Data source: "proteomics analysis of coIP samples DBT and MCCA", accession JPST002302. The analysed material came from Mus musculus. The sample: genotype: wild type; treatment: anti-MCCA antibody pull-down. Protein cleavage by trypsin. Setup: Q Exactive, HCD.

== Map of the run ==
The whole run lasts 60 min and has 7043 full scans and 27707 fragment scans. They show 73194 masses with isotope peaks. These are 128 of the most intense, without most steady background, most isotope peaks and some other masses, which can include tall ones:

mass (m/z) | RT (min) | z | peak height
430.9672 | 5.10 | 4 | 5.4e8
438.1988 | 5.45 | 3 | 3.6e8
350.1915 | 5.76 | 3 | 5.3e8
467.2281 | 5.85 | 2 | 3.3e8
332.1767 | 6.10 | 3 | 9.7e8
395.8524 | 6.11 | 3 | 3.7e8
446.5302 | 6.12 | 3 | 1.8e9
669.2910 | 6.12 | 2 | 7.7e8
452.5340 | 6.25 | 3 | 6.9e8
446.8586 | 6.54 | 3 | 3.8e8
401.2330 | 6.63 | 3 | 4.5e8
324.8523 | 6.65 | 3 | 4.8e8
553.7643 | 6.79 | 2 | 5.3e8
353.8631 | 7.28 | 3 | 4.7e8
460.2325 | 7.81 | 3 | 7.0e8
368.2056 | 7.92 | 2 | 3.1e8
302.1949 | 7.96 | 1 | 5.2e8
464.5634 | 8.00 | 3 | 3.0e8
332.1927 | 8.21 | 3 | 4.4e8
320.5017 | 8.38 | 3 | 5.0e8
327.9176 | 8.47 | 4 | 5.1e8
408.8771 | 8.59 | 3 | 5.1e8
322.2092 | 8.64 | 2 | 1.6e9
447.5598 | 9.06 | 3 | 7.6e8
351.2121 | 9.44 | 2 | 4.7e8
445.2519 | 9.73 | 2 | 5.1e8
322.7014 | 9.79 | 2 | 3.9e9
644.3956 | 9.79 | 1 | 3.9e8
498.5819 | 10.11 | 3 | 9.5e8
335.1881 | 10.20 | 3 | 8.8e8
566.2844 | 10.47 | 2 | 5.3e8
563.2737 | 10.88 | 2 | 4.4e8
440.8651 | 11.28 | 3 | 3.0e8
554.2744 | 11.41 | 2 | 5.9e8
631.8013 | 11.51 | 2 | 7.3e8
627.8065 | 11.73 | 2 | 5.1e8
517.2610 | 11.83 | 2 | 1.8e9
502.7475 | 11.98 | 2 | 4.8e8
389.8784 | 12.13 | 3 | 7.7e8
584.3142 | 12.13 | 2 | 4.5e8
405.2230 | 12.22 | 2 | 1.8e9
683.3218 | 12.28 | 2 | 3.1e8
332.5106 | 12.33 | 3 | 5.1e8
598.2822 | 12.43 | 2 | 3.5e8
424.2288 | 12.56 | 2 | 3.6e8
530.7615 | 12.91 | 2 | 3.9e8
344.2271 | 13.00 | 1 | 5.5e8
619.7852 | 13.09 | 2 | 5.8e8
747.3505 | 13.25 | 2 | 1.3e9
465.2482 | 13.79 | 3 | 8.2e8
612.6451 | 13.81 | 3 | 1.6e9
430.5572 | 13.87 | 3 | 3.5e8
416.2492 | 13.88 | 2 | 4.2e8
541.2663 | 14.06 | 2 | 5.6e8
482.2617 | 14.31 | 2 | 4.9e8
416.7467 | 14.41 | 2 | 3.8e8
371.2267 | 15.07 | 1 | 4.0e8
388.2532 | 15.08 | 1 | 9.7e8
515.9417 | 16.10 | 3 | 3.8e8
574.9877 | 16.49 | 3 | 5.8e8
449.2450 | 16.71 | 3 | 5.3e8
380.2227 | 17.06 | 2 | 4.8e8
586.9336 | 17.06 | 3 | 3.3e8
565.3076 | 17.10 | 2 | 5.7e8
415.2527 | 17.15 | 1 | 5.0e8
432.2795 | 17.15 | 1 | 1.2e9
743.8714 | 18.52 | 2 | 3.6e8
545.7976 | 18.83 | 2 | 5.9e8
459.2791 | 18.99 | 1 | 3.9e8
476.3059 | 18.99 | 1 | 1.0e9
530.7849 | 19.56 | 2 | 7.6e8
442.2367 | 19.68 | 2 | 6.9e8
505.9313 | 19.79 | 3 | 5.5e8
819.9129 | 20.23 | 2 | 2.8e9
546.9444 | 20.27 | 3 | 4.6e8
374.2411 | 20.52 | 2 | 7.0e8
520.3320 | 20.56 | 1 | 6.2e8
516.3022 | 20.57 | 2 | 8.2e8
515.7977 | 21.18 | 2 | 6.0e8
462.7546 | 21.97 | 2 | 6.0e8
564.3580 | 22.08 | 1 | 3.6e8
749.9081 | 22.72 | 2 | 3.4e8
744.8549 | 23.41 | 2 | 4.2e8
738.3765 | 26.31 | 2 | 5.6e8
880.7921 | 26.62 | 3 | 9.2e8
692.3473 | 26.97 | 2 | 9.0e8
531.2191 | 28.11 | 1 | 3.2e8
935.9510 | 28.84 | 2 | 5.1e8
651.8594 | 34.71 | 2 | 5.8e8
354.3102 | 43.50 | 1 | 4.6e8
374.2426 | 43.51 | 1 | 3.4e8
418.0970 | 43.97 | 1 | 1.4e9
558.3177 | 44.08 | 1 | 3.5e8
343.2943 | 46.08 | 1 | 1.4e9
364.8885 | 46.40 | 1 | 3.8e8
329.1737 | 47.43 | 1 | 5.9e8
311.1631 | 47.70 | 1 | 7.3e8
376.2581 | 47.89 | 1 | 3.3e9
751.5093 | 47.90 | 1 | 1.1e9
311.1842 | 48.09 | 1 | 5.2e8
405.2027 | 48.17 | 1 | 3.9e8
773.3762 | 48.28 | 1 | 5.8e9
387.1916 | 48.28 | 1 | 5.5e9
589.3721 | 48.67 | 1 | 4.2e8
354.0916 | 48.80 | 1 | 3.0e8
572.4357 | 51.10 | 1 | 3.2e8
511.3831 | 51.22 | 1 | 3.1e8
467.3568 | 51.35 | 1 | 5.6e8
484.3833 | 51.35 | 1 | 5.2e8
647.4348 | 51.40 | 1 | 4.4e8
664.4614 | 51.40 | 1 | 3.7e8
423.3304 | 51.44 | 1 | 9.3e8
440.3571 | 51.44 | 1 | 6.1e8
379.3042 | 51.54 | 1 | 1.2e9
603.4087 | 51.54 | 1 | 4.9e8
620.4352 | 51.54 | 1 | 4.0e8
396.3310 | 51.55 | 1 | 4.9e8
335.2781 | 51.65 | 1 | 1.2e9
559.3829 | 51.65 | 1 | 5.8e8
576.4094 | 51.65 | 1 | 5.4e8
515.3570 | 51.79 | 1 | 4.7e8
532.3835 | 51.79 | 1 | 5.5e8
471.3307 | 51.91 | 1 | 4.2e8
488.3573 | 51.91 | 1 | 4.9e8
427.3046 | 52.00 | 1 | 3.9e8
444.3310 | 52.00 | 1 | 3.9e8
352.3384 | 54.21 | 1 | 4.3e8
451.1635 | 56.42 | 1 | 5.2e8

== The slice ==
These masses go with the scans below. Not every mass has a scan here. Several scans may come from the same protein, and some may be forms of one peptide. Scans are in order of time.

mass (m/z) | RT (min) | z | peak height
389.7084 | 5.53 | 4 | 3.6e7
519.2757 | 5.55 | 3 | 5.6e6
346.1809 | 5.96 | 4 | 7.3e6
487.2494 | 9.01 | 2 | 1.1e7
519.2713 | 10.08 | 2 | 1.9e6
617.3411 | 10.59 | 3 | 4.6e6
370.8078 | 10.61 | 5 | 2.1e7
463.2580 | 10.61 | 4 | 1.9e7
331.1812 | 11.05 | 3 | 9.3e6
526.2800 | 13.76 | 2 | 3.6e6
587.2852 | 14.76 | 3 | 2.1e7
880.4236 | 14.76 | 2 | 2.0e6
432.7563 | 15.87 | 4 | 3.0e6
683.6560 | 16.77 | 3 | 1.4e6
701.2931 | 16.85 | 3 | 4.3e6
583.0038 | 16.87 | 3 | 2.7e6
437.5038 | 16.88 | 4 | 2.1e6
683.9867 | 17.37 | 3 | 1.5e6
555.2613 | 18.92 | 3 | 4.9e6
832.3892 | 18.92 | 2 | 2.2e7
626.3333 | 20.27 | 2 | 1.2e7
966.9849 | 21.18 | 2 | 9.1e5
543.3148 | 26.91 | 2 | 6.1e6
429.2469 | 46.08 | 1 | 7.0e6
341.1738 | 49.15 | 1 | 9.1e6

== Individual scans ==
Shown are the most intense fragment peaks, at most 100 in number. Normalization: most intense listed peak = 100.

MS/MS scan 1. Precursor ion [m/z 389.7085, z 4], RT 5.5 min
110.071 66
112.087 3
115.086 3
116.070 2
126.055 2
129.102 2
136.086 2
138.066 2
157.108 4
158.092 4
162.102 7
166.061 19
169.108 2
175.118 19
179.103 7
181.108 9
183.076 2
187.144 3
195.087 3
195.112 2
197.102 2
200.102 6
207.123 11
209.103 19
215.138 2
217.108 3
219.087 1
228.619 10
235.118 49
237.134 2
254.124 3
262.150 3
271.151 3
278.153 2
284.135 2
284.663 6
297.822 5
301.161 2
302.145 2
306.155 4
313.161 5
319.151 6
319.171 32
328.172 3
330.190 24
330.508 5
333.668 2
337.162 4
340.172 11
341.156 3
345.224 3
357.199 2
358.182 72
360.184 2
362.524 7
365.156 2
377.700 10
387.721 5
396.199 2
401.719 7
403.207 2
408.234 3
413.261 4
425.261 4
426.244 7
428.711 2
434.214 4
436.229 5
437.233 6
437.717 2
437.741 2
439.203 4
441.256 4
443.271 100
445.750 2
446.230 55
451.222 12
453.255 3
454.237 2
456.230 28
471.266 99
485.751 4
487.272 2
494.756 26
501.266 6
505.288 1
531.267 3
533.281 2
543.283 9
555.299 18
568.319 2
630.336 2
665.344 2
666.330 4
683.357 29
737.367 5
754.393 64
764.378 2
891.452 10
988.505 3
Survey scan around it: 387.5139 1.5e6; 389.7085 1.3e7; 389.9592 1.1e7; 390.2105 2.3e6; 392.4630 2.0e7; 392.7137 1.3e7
Fragment assignments: 110.071 [imm H], 112.087 [imm R-17], 157.108 [y1-18], 158.092 [y1-17], 175.118 [y1], 181.108 [internal HA-28], 195.087 [internal HG], 195.112 [internal PP], 197.102 [b2-17], 200.102 [internal AQ], 207.123 [internal PH-28], 209.103 [internal HA], 228.619 [y4^2], 235.118 [internal PH], 237.134 [internal VH], 254.124 [b3-17], 262.150 [y2], 271.151 [b3], 278.153 [y5^2], 284.663 [b6^2], 297.822 [y8^3], 301.161 [y3-18], 302.145 [y3-17], 306.155 [internal PHA], 319.171 [y3], 330.190 [a4], 333.668 [y6-17^2], 337.162 [internal HAQ], 340.172 [b4-18], 341.156 [b4-17], 358.182 [b4], 362.524 [y10^3], 377.700 [y7^2], 401.719 [b8^2], 403.207 [internal PPHA], 434.214 [internal PHAQ], 436.229 [internal HAQV], 437.233 [b9^2], 437.717 [y8-17^2], 439.203 [y4-17], 443.271 [a5], 446.230 [y8^2], 453.255 [b5-18], 454.237 [b5-17], 456.230 [y4], 471.266 [b5], 485.751 [y9-18^2], 494.756 [y9^2], 501.266 [b10^2], 531.267 [internal PPHAQ], 533.281 [internal PHAQV], 543.283 [y10^2], 555.299 [y5], 568.319 [b6], 630.336 [internal PPHAQV], 665.344 [y6-18], 666.330 [y6-17], 683.357 [y6], 737.367 [y7-17], 754.393 [y7], 891.452 [y8], 988.505 [y9]
Proposed peptide: RGGSLPPHAQVHGSR (prob. 99%)
Source protein: a variant or close relative of Basement membrane-specific heparan sulfate proteoglycan core protein (Hspg2, Q05793)

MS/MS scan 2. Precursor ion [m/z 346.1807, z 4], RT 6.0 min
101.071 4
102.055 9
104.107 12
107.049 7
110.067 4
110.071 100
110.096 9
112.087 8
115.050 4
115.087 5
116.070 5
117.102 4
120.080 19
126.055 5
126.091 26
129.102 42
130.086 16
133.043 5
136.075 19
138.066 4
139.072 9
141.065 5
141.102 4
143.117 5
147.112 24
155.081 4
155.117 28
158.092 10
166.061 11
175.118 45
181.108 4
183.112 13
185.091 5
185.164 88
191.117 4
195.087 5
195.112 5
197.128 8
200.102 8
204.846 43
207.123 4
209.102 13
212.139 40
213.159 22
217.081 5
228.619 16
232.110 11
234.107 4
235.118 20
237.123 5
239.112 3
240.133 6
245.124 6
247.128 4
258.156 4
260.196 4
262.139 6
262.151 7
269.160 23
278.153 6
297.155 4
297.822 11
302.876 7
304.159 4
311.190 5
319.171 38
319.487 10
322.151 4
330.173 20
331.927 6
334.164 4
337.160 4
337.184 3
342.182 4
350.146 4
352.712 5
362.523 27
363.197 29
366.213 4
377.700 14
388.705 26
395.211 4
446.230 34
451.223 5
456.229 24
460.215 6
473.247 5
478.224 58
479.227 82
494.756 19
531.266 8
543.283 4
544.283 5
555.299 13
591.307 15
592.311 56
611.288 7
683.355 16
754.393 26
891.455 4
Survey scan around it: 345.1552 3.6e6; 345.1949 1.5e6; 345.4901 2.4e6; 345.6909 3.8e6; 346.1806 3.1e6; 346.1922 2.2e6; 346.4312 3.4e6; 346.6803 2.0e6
Compared with scan 1, the neutral mass is about 174.11 Da lighter. Shared peaks include that scan's y7, y7^2, y8, y8^2, y8^3, y9^2, y10^2 and y10^3. Moved by the same mass: scan 1's b5 to 297.155 (b4 here).
Fragment assignments: 101.071 [imm Q], 110.071 [imm H], 112.087 [imm R-17], 115.050 [b2], 158.092 [y1-17], 166.061 [b3-18], 175.118 [y1], 228.619 [y4^2], 240.133 [internal GS[Dehydrated]L], 245.124 [y2-17], 262.151 [y2], 269.160 [a4], 278.153 [y5^2], 297.155 [b4], 297.822 [y8^3], 319.171 [y3], 330.173 [y9^3], 331.927 [y13^4], 337.160 [internal HAQ], 337.184 [internal GS[Dehydrated]LP], 342.182 [y6^2], 362.523 [y10^3], 377.700 [y7^2], 446.230 [y8^2], 456.229 [y4], 473.247 [b6-18], 494.756 [y9^2], 531.266 [internal PPHAQ], 543.283 [y10^2], 555.299 [y5], 591.307 [y11-17^2], 683.355 [y6], 754.393 [y7], 891.455 [y8]
Proposed peptide: GGS[Dehydrated]LPPHAQVHGSR (prob. 85%)
Source protein: a variant or close relative of Basement membrane-specific heparan sulfate proteoglycan core protein (Hspg2, Q05793)

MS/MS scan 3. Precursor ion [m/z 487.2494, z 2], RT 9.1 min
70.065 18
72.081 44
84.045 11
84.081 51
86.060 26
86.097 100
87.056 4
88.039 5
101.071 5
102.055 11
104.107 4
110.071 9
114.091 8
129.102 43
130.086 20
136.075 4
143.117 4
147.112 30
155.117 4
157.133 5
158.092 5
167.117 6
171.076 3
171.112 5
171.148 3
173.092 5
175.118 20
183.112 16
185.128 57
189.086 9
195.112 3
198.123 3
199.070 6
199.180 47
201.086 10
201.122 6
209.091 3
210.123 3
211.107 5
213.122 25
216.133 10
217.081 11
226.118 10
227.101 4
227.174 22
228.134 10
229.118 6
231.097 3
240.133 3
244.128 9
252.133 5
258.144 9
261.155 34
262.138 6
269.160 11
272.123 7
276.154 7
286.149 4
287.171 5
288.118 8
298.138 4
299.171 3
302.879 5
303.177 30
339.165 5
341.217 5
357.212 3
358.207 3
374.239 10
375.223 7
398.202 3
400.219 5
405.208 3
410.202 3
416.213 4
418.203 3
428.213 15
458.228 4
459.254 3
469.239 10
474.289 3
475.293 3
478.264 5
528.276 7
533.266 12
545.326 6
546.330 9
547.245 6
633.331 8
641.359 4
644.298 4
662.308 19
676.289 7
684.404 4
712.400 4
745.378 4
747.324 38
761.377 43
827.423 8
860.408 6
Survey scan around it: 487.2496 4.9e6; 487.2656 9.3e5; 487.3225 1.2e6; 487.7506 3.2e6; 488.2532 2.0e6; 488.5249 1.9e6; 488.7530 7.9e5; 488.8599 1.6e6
Fragment assignments: 84.045 [imm E-18], 86.097 [imm L/I], 88.039 [imm D], 102.055 [imm E], 158.092 [y1-17], 175.118 [y1], 199.180 [a2], 227.174 [b2], 272.123 [internal AEA], 286.149 [y2-18], 547.245 [y5], 676.289 [y6], 747.324 [y7], 860.408 [y8]
Proposed peptide: IIAEADGER (prob. 75%)
Source protein: Cilia- and flagella-associated protein 58 (Cfap58, B2RW38), if the peptide is right

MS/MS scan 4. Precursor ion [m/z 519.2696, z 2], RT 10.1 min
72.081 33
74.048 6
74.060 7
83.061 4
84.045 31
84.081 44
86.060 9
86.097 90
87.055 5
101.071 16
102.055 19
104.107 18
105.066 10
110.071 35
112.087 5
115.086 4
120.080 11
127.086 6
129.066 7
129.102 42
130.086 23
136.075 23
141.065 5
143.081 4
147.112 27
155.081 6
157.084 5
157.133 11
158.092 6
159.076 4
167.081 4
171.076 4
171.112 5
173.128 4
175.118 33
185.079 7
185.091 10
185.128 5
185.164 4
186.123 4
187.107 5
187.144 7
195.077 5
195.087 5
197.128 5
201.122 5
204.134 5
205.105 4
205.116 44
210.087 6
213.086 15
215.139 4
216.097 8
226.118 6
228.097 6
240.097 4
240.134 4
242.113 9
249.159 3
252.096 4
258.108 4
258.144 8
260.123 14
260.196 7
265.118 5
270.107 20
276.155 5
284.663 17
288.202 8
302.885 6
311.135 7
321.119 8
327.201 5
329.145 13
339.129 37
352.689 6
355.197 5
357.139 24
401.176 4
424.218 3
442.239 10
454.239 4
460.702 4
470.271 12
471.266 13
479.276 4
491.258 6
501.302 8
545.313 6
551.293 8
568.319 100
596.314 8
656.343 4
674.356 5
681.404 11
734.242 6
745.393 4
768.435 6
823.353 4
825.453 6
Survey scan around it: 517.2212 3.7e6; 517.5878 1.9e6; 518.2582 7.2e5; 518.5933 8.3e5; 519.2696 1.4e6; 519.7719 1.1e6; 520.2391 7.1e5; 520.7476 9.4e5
Fragment assignments: 84.045 [imm E-18], 86.097 [imm L/I], 101.071 [imm Q], 102.055 [imm E], 112.087 [imm R-17], 158.092 [y1-17], 175.118 [y1], 185.091 [a2], 195.077 [b2-18], 213.086 [b2], 240.134 [internal GSL-18], 242.113 [a3], 252.096 [b3-18], 258.144 [internal GSL], 270.107 [b3], 284.663 [y5^2], 329.145 [a4], 339.129 [b4-18], 355.197 [internal GSLP], 357.139 [b4], 454.239 [y4-17], 471.266 [y4], 551.293 [y5-17], 568.319 [y5], 681.404 [y6], 768.435 [y7], 825.453 [y8]
Proposed peptide: [Delta:H(2)C(2)]-EGGSLPPQAR (prob. 85%)
Source protein: a variant or close relative of Basement membrane-specific heparan sulfate proteoglycan core protein (Hspg2, Q05793)

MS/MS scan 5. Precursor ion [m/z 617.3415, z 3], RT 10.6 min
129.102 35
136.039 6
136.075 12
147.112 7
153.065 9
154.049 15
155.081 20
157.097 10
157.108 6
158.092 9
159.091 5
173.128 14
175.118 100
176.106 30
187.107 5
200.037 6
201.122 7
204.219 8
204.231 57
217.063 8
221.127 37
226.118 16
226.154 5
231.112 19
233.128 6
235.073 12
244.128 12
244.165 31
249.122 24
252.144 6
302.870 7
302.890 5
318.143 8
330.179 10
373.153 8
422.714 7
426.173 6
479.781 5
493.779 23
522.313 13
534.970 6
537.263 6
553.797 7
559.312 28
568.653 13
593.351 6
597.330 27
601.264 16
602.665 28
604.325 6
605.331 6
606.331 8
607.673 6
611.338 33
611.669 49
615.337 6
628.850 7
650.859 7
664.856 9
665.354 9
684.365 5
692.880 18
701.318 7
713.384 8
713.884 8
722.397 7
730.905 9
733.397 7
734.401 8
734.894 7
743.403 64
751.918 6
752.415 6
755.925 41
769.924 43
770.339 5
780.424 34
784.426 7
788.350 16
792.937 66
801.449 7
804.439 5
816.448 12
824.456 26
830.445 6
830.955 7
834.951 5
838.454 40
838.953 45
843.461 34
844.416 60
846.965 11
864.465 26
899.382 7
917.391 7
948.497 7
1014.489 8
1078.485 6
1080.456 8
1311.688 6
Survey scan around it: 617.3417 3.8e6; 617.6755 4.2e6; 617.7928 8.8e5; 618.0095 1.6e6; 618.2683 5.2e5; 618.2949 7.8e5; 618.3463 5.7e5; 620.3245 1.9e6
Fragment assignments: 157.108 [y1-18], 158.092 [y1-17], 173.128 [internal TV-28], 175.118 [y1], 201.122 [internal TV], 221.127 [a2], 231.112 [b2-18], 249.122 [b2], 330.179 [b3-18], 493.779 [b8^2], 522.313 [y4], 559.312 [y10^2], 593.351 [y5], 611.338 [parent-18^3], 611.669 [parent-17^3], 628.850 [y11-17^2], 664.856 [b12^2], 665.354 [b12^2 M+1], 692.880 [y12-17^2], 713.384 [b13^2], 713.884 [b13^2 M+1], 733.397 [b6], 743.403 [y13-17^2], 751.918 [y13^2], 752.415 [y13^2 M+1], 769.924 [b14^2], 792.937 [y14-17^2], 801.449 [y14^2], 830.445 [b7], 838.454 [b15^2], 838.953 [b15^2 M+1], 843.461 [y15-17^2], 864.465 [y8], 1311.688 [b12-17]
Proposed peptide: FTVTQRPRPSSAPLHR (prob. 99%)
Source protein: a variant or close relative of Basement membrane-specific heparan sulfate proteoglycan core protein (Hspg2, Q05793)

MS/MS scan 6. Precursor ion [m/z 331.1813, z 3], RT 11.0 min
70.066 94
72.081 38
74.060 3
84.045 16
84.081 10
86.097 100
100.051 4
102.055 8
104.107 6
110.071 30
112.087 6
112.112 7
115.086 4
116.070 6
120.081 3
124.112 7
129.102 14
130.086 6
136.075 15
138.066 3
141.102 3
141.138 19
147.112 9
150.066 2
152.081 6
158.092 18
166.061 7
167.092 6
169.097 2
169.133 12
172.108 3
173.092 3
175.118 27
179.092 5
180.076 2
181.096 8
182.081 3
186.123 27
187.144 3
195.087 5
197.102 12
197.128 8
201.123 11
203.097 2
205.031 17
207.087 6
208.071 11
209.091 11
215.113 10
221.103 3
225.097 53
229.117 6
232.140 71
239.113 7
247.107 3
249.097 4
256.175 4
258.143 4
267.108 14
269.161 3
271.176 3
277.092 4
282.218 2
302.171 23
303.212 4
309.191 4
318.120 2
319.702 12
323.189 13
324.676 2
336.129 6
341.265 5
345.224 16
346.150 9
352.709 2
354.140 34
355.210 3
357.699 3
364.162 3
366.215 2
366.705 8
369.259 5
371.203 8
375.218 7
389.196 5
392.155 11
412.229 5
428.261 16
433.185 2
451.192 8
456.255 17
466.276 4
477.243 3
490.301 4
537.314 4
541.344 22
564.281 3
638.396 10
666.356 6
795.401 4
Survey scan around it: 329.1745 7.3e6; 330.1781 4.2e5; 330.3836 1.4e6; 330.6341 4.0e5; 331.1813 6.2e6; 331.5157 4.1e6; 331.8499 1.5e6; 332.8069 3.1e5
Fragment assignments: 70.066 [imm P], 84.045 [imm E-18], 86.097 [imm L/I], 102.055 [imm E], 110.071 [imm H], 112.087 [imm R-17], 158.092 [y1-17], 169.133 [internal LT[Dehydrated]-28], 175.118 [y1], 197.102 [a2], 197.128 [internal LT[Dehydrated]], 207.087 [b2-18], 215.113 [y2-17], 225.097 [b2], 232.140 [y2], 239.113 [internal HE-28], 249.097 [internal HE-18], 267.108 [internal HE], 271.176 [y5^2], 302.171 [y8^3], 319.702 [y6^2], 336.129 [b3-18], 345.224 [y3], 346.150 [internal HEP-18], 354.140 [b3], 364.162 [internal HEP], 375.218 [y7-18^2], 428.261 [y4], 433.185 [b4-18], 451.192 [b4], 477.243 [internal HEPL], 541.344 [y5], 564.281 [b5], 638.396 [y6]
Proposed peptide: SHEPLT[Dehydrated]LGR (prob. 90%)
Source protein: a variant or close relative of Basement membrane-specific heparan sulfate proteoglycan core protein (Hspg2, Q05793)

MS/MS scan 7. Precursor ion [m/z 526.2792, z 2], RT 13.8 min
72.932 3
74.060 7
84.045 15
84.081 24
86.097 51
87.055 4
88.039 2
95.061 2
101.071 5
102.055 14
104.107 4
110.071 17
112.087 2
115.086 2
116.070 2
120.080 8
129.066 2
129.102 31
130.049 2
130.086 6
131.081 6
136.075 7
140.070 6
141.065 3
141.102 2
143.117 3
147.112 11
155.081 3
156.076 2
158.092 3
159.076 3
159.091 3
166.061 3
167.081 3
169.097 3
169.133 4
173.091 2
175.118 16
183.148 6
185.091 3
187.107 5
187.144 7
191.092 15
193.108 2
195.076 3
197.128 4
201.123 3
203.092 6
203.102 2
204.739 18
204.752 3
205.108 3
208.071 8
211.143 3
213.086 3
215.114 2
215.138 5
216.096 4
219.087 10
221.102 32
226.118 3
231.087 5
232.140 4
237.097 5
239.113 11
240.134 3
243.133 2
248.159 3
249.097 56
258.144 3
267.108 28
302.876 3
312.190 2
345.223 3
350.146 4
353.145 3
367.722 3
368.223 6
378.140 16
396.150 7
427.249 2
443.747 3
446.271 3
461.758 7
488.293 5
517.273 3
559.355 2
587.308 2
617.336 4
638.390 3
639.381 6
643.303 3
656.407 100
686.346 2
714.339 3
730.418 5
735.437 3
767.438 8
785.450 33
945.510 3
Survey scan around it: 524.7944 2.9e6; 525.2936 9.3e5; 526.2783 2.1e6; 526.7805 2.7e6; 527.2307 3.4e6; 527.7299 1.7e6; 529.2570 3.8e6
Relative to scan 6, the neutral mass is about 60.02 Da heavier. The peaks in common include scan 6's y1, y2 and y3.
Fragment assignments: 74.060 [imm T], 84.045 [imm E-18], 86.097 [imm L/I], 102.055 [a1], 110.071 [imm H], 112.087 [imm R-17], 130.049 [b1], 158.092 [y1-17], 175.118 [y1], 183.148 [internal PL-28], 187.144 [internal LT-28], 197.128 [internal LT-18], 211.143 [internal PL], 215.114 [y2-17], 215.138 [internal LT], 232.140 [y2], 239.113 [a2], 249.097 [b2-18], 267.108 [b2], 312.190 [internal PLT], 345.223 [y3], 378.140 [b3-18], 396.150 [b3], 446.271 [y4], 461.758 [y8^2], 517.273 [parent-18^2], 559.355 [y5], 638.390 [y6-18], 639.381 [y6-17], 656.407 [y6], 767.438 [y7-18], 785.450 [y7]
Proposed peptide: [Acetyl]-SHEPLTLGR (prob. 90%)
Source protein: a variant or close relative of Basement membrane-specific heparan sulfate proteoglycan core protein (Hspg2, Q05793)

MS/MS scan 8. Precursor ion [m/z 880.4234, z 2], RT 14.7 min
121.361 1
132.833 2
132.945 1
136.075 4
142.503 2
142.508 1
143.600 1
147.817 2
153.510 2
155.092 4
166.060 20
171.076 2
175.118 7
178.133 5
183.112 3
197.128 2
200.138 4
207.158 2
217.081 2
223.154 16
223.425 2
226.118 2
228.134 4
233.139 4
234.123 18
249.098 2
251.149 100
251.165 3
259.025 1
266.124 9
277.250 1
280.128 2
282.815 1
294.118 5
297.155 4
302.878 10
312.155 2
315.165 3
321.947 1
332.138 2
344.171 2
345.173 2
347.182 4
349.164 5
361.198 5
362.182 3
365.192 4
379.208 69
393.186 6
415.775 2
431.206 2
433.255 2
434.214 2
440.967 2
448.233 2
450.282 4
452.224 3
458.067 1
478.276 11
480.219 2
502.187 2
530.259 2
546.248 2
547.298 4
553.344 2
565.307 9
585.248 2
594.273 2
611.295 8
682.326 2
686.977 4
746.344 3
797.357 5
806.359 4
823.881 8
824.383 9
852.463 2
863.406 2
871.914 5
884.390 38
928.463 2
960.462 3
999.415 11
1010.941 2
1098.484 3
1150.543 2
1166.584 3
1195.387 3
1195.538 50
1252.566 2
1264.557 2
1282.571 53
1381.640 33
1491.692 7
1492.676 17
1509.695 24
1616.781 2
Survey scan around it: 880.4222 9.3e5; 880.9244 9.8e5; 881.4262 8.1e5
Fragment assignments: 136.075 [imm Y], 175.118 [y1], 197.128 [internal PV], 200.138 [internal QV-28], 223.154 [a2], 228.134 [internal QV], 233.139 [b2-18], 251.149 [b2], 266.124 [internal HQ], 297.155 [internal QVS-18], 312.155 [internal PVD], 315.165 [internal QVS], 332.138 [y2-17], 349.164 [y2], 361.198 [b3-18], 362.182 [b3-17], 365.192 [internal HQV], 379.208 [b3], 431.206 [y3-17], 448.233 [y3], 450.282 [a4], 452.224 [internal HQVS], 478.276 [b4], 547.298 [b5-18], 565.307 [b5], 585.248 [internal PVDSGE], 594.273 [y4-17], 611.295 [y4], 746.344 [y13-18^2], 797.357 [y6], 823.881 [y14^2], 824.383 [y14^2 M+1], 871.914 [parent-17^2], 884.390 [y7], 999.415 [y8], 1098.484 [y9], 1195.538 [y10], 1264.557 [y11-18], 1282.571 [y11], 1381.640 [y12], 1491.692 [y13-18], 1492.676 [y13-17], 1509.695 [y13]
Proposed peptide: LHQVSPVDSGEYVC[Propionamide]R (prob. 90%)
Source protein: a variant or close relative of Basement membrane-specific heparan sulfate proteoglycan core protein (Hspg2, Q05793)

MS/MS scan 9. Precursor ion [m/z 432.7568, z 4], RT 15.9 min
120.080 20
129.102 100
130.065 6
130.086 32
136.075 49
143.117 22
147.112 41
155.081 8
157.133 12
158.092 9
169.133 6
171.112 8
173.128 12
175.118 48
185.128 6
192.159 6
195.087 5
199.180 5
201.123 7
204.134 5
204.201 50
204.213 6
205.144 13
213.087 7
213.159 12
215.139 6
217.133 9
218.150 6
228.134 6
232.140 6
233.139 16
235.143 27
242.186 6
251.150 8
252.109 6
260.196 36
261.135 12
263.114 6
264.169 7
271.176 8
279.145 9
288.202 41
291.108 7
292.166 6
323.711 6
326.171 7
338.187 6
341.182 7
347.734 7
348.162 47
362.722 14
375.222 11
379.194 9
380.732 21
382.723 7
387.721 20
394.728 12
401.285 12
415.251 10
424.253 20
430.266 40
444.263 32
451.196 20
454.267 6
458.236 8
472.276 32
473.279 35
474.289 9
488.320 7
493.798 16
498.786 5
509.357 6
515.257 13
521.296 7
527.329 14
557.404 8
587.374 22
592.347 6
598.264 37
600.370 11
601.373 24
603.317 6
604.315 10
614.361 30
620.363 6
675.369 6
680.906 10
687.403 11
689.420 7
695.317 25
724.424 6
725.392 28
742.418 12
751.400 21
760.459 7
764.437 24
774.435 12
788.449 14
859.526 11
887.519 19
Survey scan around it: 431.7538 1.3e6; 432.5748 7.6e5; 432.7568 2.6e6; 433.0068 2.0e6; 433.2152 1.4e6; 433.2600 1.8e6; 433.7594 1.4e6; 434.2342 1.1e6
Fragment assignments: 129.102 [a2], 158.092 [y1-17], 175.118 [y1], 252.109 [internal GGH], 264.169 [y5^2], 271.176 [y2-17], 288.202 [y2], 387.721 [b8^2], 401.285 [y3], 444.263 [b9^2], 493.798 [b10^2], 527.329 [y5], 614.361 [y6], 620.363 [b6], 680.906 [y13-17^2], 689.420 [y13^2], 725.392 [y7-17], 742.418 [y7], 774.435 [b8], 859.526 [a9], 887.519 [b9]
Proposed peptide: VGGHLRPGIVQSGS[Dehydrated]IIR (prob. 50%); or VGGHLRPGIVQS[Dehydrated]GSIIR (prob. 30%)
The doubt is over which residue is modified.
Source protein: a variant or close relative of Basement membrane-specific heparan sulfate proteoglycan core protein (Hspg2, Q05793), if the peptide is right

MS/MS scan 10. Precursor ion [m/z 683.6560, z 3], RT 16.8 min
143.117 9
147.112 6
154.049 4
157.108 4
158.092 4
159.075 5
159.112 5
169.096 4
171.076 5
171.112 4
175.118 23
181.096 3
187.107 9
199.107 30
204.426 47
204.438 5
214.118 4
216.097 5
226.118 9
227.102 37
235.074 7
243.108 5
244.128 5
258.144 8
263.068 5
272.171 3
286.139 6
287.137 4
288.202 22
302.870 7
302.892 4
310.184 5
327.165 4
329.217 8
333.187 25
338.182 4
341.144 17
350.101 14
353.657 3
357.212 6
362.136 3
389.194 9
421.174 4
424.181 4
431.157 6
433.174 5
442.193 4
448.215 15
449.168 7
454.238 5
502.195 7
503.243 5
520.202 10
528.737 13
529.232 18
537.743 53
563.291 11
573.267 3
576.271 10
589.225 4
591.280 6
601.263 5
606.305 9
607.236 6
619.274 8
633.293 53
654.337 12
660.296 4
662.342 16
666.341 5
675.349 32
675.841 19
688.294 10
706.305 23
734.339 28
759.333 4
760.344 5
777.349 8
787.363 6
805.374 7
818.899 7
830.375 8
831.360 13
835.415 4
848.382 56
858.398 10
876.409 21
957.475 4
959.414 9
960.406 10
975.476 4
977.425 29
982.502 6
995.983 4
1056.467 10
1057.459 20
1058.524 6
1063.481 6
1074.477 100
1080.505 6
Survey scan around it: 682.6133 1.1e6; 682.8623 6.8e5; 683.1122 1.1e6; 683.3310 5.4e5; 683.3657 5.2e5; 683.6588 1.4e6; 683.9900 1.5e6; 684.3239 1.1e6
Fragment assignments: 143.117 [internal GI-28], 157.108 [y1-18], 158.092 [y1-17], 159.075 [internal TG], 159.112 [a2], 169.096 [b2-18], 171.112 [internal GI], 175.118 [y1], 187.107 [b2], 199.107 [internal PE-28], 216.097 [y4-17^2], 226.118 [b3-18], 227.102 [internal PE], 235.074 [internal SM[Oxidation]], 244.128 [b3], 258.144 [internal SGI], 263.068 [internal M[Oxidation]D], 286.139 [internal DVA], 329.217 [a4], 333.187 [y3], 341.144 [internal PEN], 350.101 [internal SM[Oxidation]D], 357.212 [b4], 362.136 [internal M[Oxidation]DV], 433.174 [internal M[Oxidation]DVA], 442.193 [internal PENT], 448.215 [y4], 449.168 [internal SM[Oxidation]DV], 528.737 [y10-18^2], 529.232 [y10-17^2], 537.743 [y10^2], 573.267 [b6-18], 576.271 [y5], 591.280 [b6], 633.293 [y6], 688.294 [b7-18], 706.305 [b7], 734.339 [y7], 787.363 [b8-18], 805.374 [b8], 830.375 [y8-18], 831.360 [y8-17], 848.382 [y8], 858.398 [b9-18], 876.409 [b9], 957.475 [b10-18], 959.414 [y9-18], 960.406 [y9-17], 975.476 [b10], 977.425 [y9], 1056.467 [y10-18], 1057.459 [y10-17], 1074.477 [y10]
Proposed peptide: VSGISM[Oxidation]DVAVPENTGQDSAR (prob. 99%)
Source protein: a variant or close relative of Basement membrane-specific heparan sulfate proteoglycan core protein (Hspg2, Q05793)

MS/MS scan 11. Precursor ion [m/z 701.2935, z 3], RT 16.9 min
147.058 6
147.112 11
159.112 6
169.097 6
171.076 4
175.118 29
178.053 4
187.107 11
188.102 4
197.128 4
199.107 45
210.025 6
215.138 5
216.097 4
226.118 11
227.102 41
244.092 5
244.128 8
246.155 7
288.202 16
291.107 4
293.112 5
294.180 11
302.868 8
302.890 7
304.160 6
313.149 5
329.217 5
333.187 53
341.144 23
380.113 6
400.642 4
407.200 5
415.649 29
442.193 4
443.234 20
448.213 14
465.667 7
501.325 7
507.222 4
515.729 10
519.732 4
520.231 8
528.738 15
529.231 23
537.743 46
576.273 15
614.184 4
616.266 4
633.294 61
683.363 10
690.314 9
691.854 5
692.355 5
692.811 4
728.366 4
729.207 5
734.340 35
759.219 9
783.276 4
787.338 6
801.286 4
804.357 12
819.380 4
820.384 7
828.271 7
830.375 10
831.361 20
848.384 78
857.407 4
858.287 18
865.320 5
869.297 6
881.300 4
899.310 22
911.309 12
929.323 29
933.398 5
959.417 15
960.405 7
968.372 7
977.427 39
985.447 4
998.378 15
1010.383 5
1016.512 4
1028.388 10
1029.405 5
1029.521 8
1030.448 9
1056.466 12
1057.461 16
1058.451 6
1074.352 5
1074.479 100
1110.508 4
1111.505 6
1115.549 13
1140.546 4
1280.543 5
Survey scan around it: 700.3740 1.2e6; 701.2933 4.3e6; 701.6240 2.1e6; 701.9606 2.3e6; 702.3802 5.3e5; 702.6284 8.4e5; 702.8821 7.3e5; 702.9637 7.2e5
Compared with scan 10, this peptide measures about 52.91 Da heavier. The peaks in common include scan 10's y4, y5, y6, y7, y8, y9, y10 and y10^2. Moved by the same mass: scan 10's b7 to 759.219, b8 to 858.287, b9 to 929.323, b10 to 1028.388.
Fragment assignments: 159.112 [a2], 169.097 [b2-18], 175.118 [y1], 187.107 [b2], 197.128 [internal VP], 199.107 [internal PE-28], 216.097 [y4-17^2], 226.118 [b3-18], 227.102 [internal PE], 244.092 [internal EN], 244.128 [b3], 246.155 [y2], 333.187 [y3], 341.144 [internal PEN], 442.193 [internal PENT], 448.213 [y4], 528.738 [y10-18^2], 529.231 [y10-17^2], 537.743 [y10^2], 576.273 [y5], 616.266 [y6-17], 633.294 [y6], 734.340 [y7], 759.219 [b7], 830.375 [y8-18], 831.361 [y8-17], 848.384 [y8], 858.287 [b8], 865.320 [b9-64], 911.309 [b9-18], 929.323 [b9], 959.417 [y9-18], 960.405 [y9-17], 977.427 [y9], 1010.383 [b10-18], 1028.388 [b10], 1056.466 [y10-18], 1057.461 [y10-17], 1074.479 [y10]
Proposed peptide: VSGISM[Oxidation]DVAVPENTGQDSAR with an iron(III) ion in place of three protons (+52.911 Da); the site is not settled (prob. 90%)
Source protein: a variant or close relative of Basement membrane-specific heparan sulfate proteoglycan core protein (Hspg2, Q05793)

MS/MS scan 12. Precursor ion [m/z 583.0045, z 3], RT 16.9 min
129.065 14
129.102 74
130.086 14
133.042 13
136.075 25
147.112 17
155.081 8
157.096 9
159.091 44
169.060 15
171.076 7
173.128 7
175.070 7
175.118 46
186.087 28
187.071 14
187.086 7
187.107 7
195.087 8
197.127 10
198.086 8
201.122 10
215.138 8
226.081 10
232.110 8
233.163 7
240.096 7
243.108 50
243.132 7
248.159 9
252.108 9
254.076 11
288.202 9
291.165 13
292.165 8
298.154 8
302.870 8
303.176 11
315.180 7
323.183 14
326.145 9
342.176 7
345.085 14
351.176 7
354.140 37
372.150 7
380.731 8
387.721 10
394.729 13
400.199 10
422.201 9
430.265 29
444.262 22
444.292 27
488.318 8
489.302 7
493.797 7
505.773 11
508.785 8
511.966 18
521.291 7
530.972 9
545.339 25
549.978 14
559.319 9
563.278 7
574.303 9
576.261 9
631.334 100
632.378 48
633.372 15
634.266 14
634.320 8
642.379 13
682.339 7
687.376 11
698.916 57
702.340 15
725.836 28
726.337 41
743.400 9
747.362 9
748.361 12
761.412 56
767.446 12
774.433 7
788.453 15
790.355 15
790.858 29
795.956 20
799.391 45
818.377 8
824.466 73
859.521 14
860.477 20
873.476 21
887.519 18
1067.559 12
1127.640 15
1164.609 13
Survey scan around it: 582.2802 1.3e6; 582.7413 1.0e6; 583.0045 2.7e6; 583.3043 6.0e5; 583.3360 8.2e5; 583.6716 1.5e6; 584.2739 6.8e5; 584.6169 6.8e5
Fragment assignments: 129.102 [a2], 157.096 [b2], 175.118 [y1], 252.108 [internal GGH], 288.202 [y2], 323.183 [a4], 351.176 [b4], 387.721 [b8^2], 444.262 [b9^2], 488.318 [y4], 493.797 [b10^2], 511.966 [y14^3], 530.972 [y15^3], 545.339 [y5], 549.978 [y16^3], 633.372 [y12-18^2], 642.379 [y12^2], 698.916 [y13^2], 743.400 [y7-18], 761.412 [y7], 767.446 [y14^2], 774.433 [b8], 795.956 [y15^2], 824.466 [y16^2], 859.521 [a9], 860.477 [y8], 887.519 [b9], 1127.640 [y11]
Proposed peptide: VGGHLRPGIVQ[Deamidated]SGSIIR (prob. 99%)
Source protein: a variant or close relative of Basement membrane-specific heparan sulfate proteoglycan core protein (Hspg2, Q05793)

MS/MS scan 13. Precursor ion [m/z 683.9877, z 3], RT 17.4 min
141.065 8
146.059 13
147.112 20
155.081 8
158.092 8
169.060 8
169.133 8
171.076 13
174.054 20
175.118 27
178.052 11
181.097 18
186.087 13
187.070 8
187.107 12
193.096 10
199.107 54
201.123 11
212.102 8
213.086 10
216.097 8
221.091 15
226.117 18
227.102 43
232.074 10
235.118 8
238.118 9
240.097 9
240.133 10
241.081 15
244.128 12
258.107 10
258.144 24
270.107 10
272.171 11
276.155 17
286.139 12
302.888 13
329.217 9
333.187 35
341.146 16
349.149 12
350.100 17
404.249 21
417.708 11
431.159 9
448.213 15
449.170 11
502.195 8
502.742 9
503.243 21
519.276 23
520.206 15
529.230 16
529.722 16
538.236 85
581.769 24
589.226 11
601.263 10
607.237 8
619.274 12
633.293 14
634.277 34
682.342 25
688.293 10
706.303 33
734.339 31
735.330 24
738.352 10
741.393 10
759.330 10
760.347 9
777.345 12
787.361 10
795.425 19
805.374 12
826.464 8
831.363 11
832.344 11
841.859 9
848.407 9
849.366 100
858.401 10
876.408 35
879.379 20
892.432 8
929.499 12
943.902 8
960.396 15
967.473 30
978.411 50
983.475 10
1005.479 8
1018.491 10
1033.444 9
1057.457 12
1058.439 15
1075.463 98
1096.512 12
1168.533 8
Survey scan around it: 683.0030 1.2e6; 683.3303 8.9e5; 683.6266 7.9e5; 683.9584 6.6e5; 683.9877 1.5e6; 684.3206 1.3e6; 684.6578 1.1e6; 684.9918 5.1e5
Relative to scan 10, the neutral mass is about 1.00 Da heavier. The peaks in common include that scan's b7, b8, b9, y1, y3, y4, y6 and y7. Moved by the same mass, divided by the ion's charge: scan 10's y8 to 849.366, y9 to 978.411, y10 to 1075.463, y10^2 to 538.236.
Fragment assignments: 158.092 [y1-17], 175.118 [y1], 186.087 [internal GQ], 187.107 [b2], 199.107 [internal PE-28], 201.123 [internal IS], 216.097 [y4-17^2], 226.117 [b3-18], 227.102 [internal PE], 240.133 [internal SGI-18], 244.128 [b3], 258.144 [internal SGI], 286.139 [internal DVA], 333.187 [y3], 350.100 [internal SM[Oxidation]D], 448.213 [y4], 449.170 [internal SM[Oxidation]DV], 529.230 [y10-18^2], 529.722 [y10-17^2], 538.236 [y10^2], 633.293 [y6], 688.293 [b7-18], 706.303 [b7], 734.339 [y7], 787.361 [b8-18], 805.374 [b8], 831.363 [y8-18], 832.344 [y8-17], 849.366 [y8], 858.401 [b9-18], 876.408 [b9], 960.396 [y9-18], 978.411 [y9], 1057.457 [y10-18], 1058.439 [y10-17], 1075.463 [y10]
Proposed peptide: VSGISM[Oxidation]DVAVPEN[Deamidated]TGQDSAR (prob. 55%); or VSGISM[Oxidation]DVAVPENTGQ[Deamidated]DSAR (prob. 35%)
The doubt is over which residue is modified.
Source protein: a variant or close relative of Basement membrane-specific heparan sulfate proteoglycan core protein (Hspg2, Q05793)

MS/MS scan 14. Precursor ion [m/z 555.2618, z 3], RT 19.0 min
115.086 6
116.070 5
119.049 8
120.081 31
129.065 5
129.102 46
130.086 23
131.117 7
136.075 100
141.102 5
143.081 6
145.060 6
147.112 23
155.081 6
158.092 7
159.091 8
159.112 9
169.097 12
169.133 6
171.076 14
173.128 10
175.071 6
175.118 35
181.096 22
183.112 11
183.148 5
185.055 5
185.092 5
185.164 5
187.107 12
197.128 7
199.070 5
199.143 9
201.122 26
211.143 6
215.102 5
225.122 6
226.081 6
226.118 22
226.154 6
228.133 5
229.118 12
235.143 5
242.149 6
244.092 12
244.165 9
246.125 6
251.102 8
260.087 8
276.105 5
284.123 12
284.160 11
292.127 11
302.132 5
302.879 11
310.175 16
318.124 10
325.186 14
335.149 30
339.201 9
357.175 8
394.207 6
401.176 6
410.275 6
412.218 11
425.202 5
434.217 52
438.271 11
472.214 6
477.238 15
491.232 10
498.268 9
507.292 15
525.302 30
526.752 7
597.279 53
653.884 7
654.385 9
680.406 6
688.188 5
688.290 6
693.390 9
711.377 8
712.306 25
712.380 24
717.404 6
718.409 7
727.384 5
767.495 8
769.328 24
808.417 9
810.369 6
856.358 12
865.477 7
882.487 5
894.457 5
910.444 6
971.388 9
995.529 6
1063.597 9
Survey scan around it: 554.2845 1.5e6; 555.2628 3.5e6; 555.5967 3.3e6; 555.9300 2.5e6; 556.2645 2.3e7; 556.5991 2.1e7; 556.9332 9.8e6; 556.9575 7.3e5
Fragment assignments: 136.075 [imm Y], 158.092 [y1-17], 175.118 [y1], 183.148 [a2], 211.143 [b2], 260.087 [internal DSG], 284.123 [internal PAD], 284.160 [internal VSP], 318.124 [y2-17], 325.186 [internal PQV], 335.149 [y2], 339.201 [b3], 410.275 [a4], 412.218 [internal PQVS], 434.217 [y3], 438.271 [b4], 507.292 [b5-18], 525.302 [b5], 597.279 [y4], 693.390 [b7], 712.306 [y5], 769.328 [y6], 808.417 [b8], 856.358 [y7], 971.388 [y8]
Proposed peptide: LPQVSPADSGDYVC[Carbamidomethyl]R (prob. 99%)
Source protein: a variant or close relative of Basement membrane-specific heparan sulfate proteoglycan core protein (Hspg2, Q05793)

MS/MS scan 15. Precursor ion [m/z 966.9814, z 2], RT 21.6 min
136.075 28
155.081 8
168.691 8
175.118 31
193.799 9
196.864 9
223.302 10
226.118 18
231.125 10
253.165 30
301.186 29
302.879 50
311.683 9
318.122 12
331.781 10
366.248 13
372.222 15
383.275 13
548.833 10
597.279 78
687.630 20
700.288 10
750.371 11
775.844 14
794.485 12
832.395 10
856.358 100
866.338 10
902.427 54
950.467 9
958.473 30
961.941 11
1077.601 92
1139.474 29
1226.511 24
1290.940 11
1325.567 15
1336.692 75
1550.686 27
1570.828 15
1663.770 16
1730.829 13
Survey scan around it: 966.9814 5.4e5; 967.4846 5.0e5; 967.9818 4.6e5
Relative to scan 14, the neutral mass is about 269.18 Da heavier. Recurring here: scan 14's y1, y4 and y7. Shifted by that mass: that scan's b5 to 794.485 (b7 here), b8 to 1077.601 (b10 here).
Fragment assignments: 136.075 [imm Y], 175.118 [y1], 226.118 [internal PQ], 253.165 [b2-17], 318.122 [y2-17], 366.248 [b3-17], 383.275 [b3], 597.279 [y4], 750.371 [b14^2], 775.844 [y14^2], 794.485 [b7], 832.395 [y15^2], 856.358 [y7], 958.473 [parent-17^2], 1077.601 [b10], 1139.474 [y10], 1226.511 [y11], 1325.567 [y12], 1336.692 [b13], 1550.686 [y14], 1663.770 [y15]
Proposed peptide: LRLPQVSPADSGDYVC[Carbamidomethyl]R (prob. 99%)
Source protein: a variant or close relative of Basement membrane-specific heparan sulfate proteoglycan core protein (Hspg2, Q05793)

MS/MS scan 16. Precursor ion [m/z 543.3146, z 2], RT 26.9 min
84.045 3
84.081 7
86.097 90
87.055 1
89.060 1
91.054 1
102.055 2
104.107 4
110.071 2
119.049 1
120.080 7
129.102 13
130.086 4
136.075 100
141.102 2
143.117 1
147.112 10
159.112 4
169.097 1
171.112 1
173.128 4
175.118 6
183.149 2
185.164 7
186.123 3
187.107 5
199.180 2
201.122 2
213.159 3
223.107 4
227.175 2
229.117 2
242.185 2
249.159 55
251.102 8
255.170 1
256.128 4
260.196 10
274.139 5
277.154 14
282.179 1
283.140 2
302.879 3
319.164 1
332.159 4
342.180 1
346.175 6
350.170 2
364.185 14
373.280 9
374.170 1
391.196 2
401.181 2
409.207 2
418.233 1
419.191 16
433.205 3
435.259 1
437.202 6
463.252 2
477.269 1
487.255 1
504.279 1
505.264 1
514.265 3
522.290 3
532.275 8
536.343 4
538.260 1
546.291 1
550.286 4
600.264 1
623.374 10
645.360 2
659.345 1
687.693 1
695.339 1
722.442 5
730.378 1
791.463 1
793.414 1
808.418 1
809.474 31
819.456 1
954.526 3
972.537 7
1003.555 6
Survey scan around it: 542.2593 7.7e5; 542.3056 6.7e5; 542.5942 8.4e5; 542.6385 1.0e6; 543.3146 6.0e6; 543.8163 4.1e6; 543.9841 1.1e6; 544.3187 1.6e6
Fragment assignments: 84.081 [imm K-17], 86.097 [imm L/I], 129.102 [y1-18], 130.086 [y1-17], 136.075 [imm Y], 147.112 [y1], 159.112 [internal SV-28], 169.097 [internal SV-18], 187.107 [internal SV], 199.180 [internal LL-28], 223.107 [internal YS-28], 227.175 [internal LL], 242.185 [y2-18], 249.159 [a2], 251.102 [internal YS], 256.128 [internal SVS-18], 260.196 [y2], 274.139 [internal SVS], 277.154 [b2], 332.159 [internal YSV-18], 346.175 [b3-18], 350.170 [internal YSV], 364.185 [b3], 373.280 [y3], 435.259 [a4], 437.202 [internal YSVS], 463.252 [b4], 477.269 [internal SYLL], 522.290 [a5], 532.275 [b5-18], 536.343 [y4], 550.286 [b5], 623.374 [y5], 695.339 [b6-18], 722.442 [y6], 791.463 [y7-18], 808.418 [b7-18], 809.474 [y7], 954.526 [y8-18], 972.537 [y8]
Proposed peptide: LYSVSYLLK (prob. 99%)
Source protein: Filamin-A (Flna, Q8BTM8)

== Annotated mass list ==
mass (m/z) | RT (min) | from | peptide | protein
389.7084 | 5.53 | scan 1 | RGGSLPPHAQVHGSR | a variant or close relative of Hspg2
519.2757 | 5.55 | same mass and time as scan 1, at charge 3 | RGGSLPPHAQVHGSR | a variant or close relative of Hspg2
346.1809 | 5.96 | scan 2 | GGS[Dehydrated]LPPHAQVHGSR | a variant or close relative of Hspg2
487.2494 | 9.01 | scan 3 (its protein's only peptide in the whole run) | IIAEADGER (uncertain) | Cfap58, if the peptide is right (rests on one peptide)
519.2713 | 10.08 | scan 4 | [Delta:H(2)C(2)]-EGGSLPPQAR | a variant or close relative of Hspg2
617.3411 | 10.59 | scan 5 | FTVTQRPRPSSAPLHR | a variant or close relative of Hspg2
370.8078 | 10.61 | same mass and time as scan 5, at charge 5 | FTVTQRPRPSSAPLHR | a variant or close relative of Hspg2
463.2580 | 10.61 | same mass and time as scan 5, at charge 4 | FTVTQRPRPSSAPLHR | a variant or close relative of Hspg2
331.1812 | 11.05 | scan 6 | SHEPLT[Dehydrated]LGR | a variant or close relative of Hspg2
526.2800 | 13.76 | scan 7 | [Acetyl]-SHEPLTLGR | a variant or close relative of Hspg2
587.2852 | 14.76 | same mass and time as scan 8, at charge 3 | LHQVSPVDSGEYVC[Propionamide]R | a variant or close relative of Hspg2
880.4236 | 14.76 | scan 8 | LHQVSPVDSGEYVC[Propionamide]R | a variant or close relative of Hspg2
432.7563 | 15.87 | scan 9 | VGGHLRPGIVQSGS[Dehydrated]IIR (uncertain) | a variant or close relative of Hspg2, if the peptide is right
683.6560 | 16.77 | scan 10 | VSGISM[Oxidation]DVAVPENTGQDSAR | a variant or close relative of Hspg2
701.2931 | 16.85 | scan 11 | VSGISM[Oxidation]DVAVPENTGQDSAR and an iron(III) ion in place of three protons (+52.911 Da), position not fixed by the fragments | a variant or close relative of Hspg2
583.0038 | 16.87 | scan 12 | VGGHLRPGIVQ[Deamidated]SGSIIR | a variant or close relative of Hspg2
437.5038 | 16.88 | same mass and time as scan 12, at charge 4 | VGGHLRPGIVQ[Deamidated]SGSIIR | a variant or close relative of Hspg2
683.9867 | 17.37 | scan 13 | VSGISM[Oxidation]DVAVPEN[Deamidated]TGQDSAR (site uncertain) | a variant or close relative of Hspg2
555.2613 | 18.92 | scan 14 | LPQVSPADSGDYVC[Carbamidomethyl]R | a variant or close relative of Hspg2
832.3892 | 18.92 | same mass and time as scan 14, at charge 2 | LPQVSPADSGDYVC[Carbamidomethyl]R | a variant or close relative of Hspg2
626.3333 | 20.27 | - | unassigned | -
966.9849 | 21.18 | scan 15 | LRLPQVSPADSGDYVC[Carbamidomethyl]R | a variant or close relative of Hspg2
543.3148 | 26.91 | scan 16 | LYSVSYLLK | Flna
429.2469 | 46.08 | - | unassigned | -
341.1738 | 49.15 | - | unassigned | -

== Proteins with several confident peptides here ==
- Scans 1, 2, 4, 5, 6, 7, 8, 10, 11, 12, 13, 14 and 15: 10 peptides of Basement membrane-specific heparan sulfate proteoglycan core protein (Hspg2, Q05793) or of its close relatives. Scan 9 may belong here too.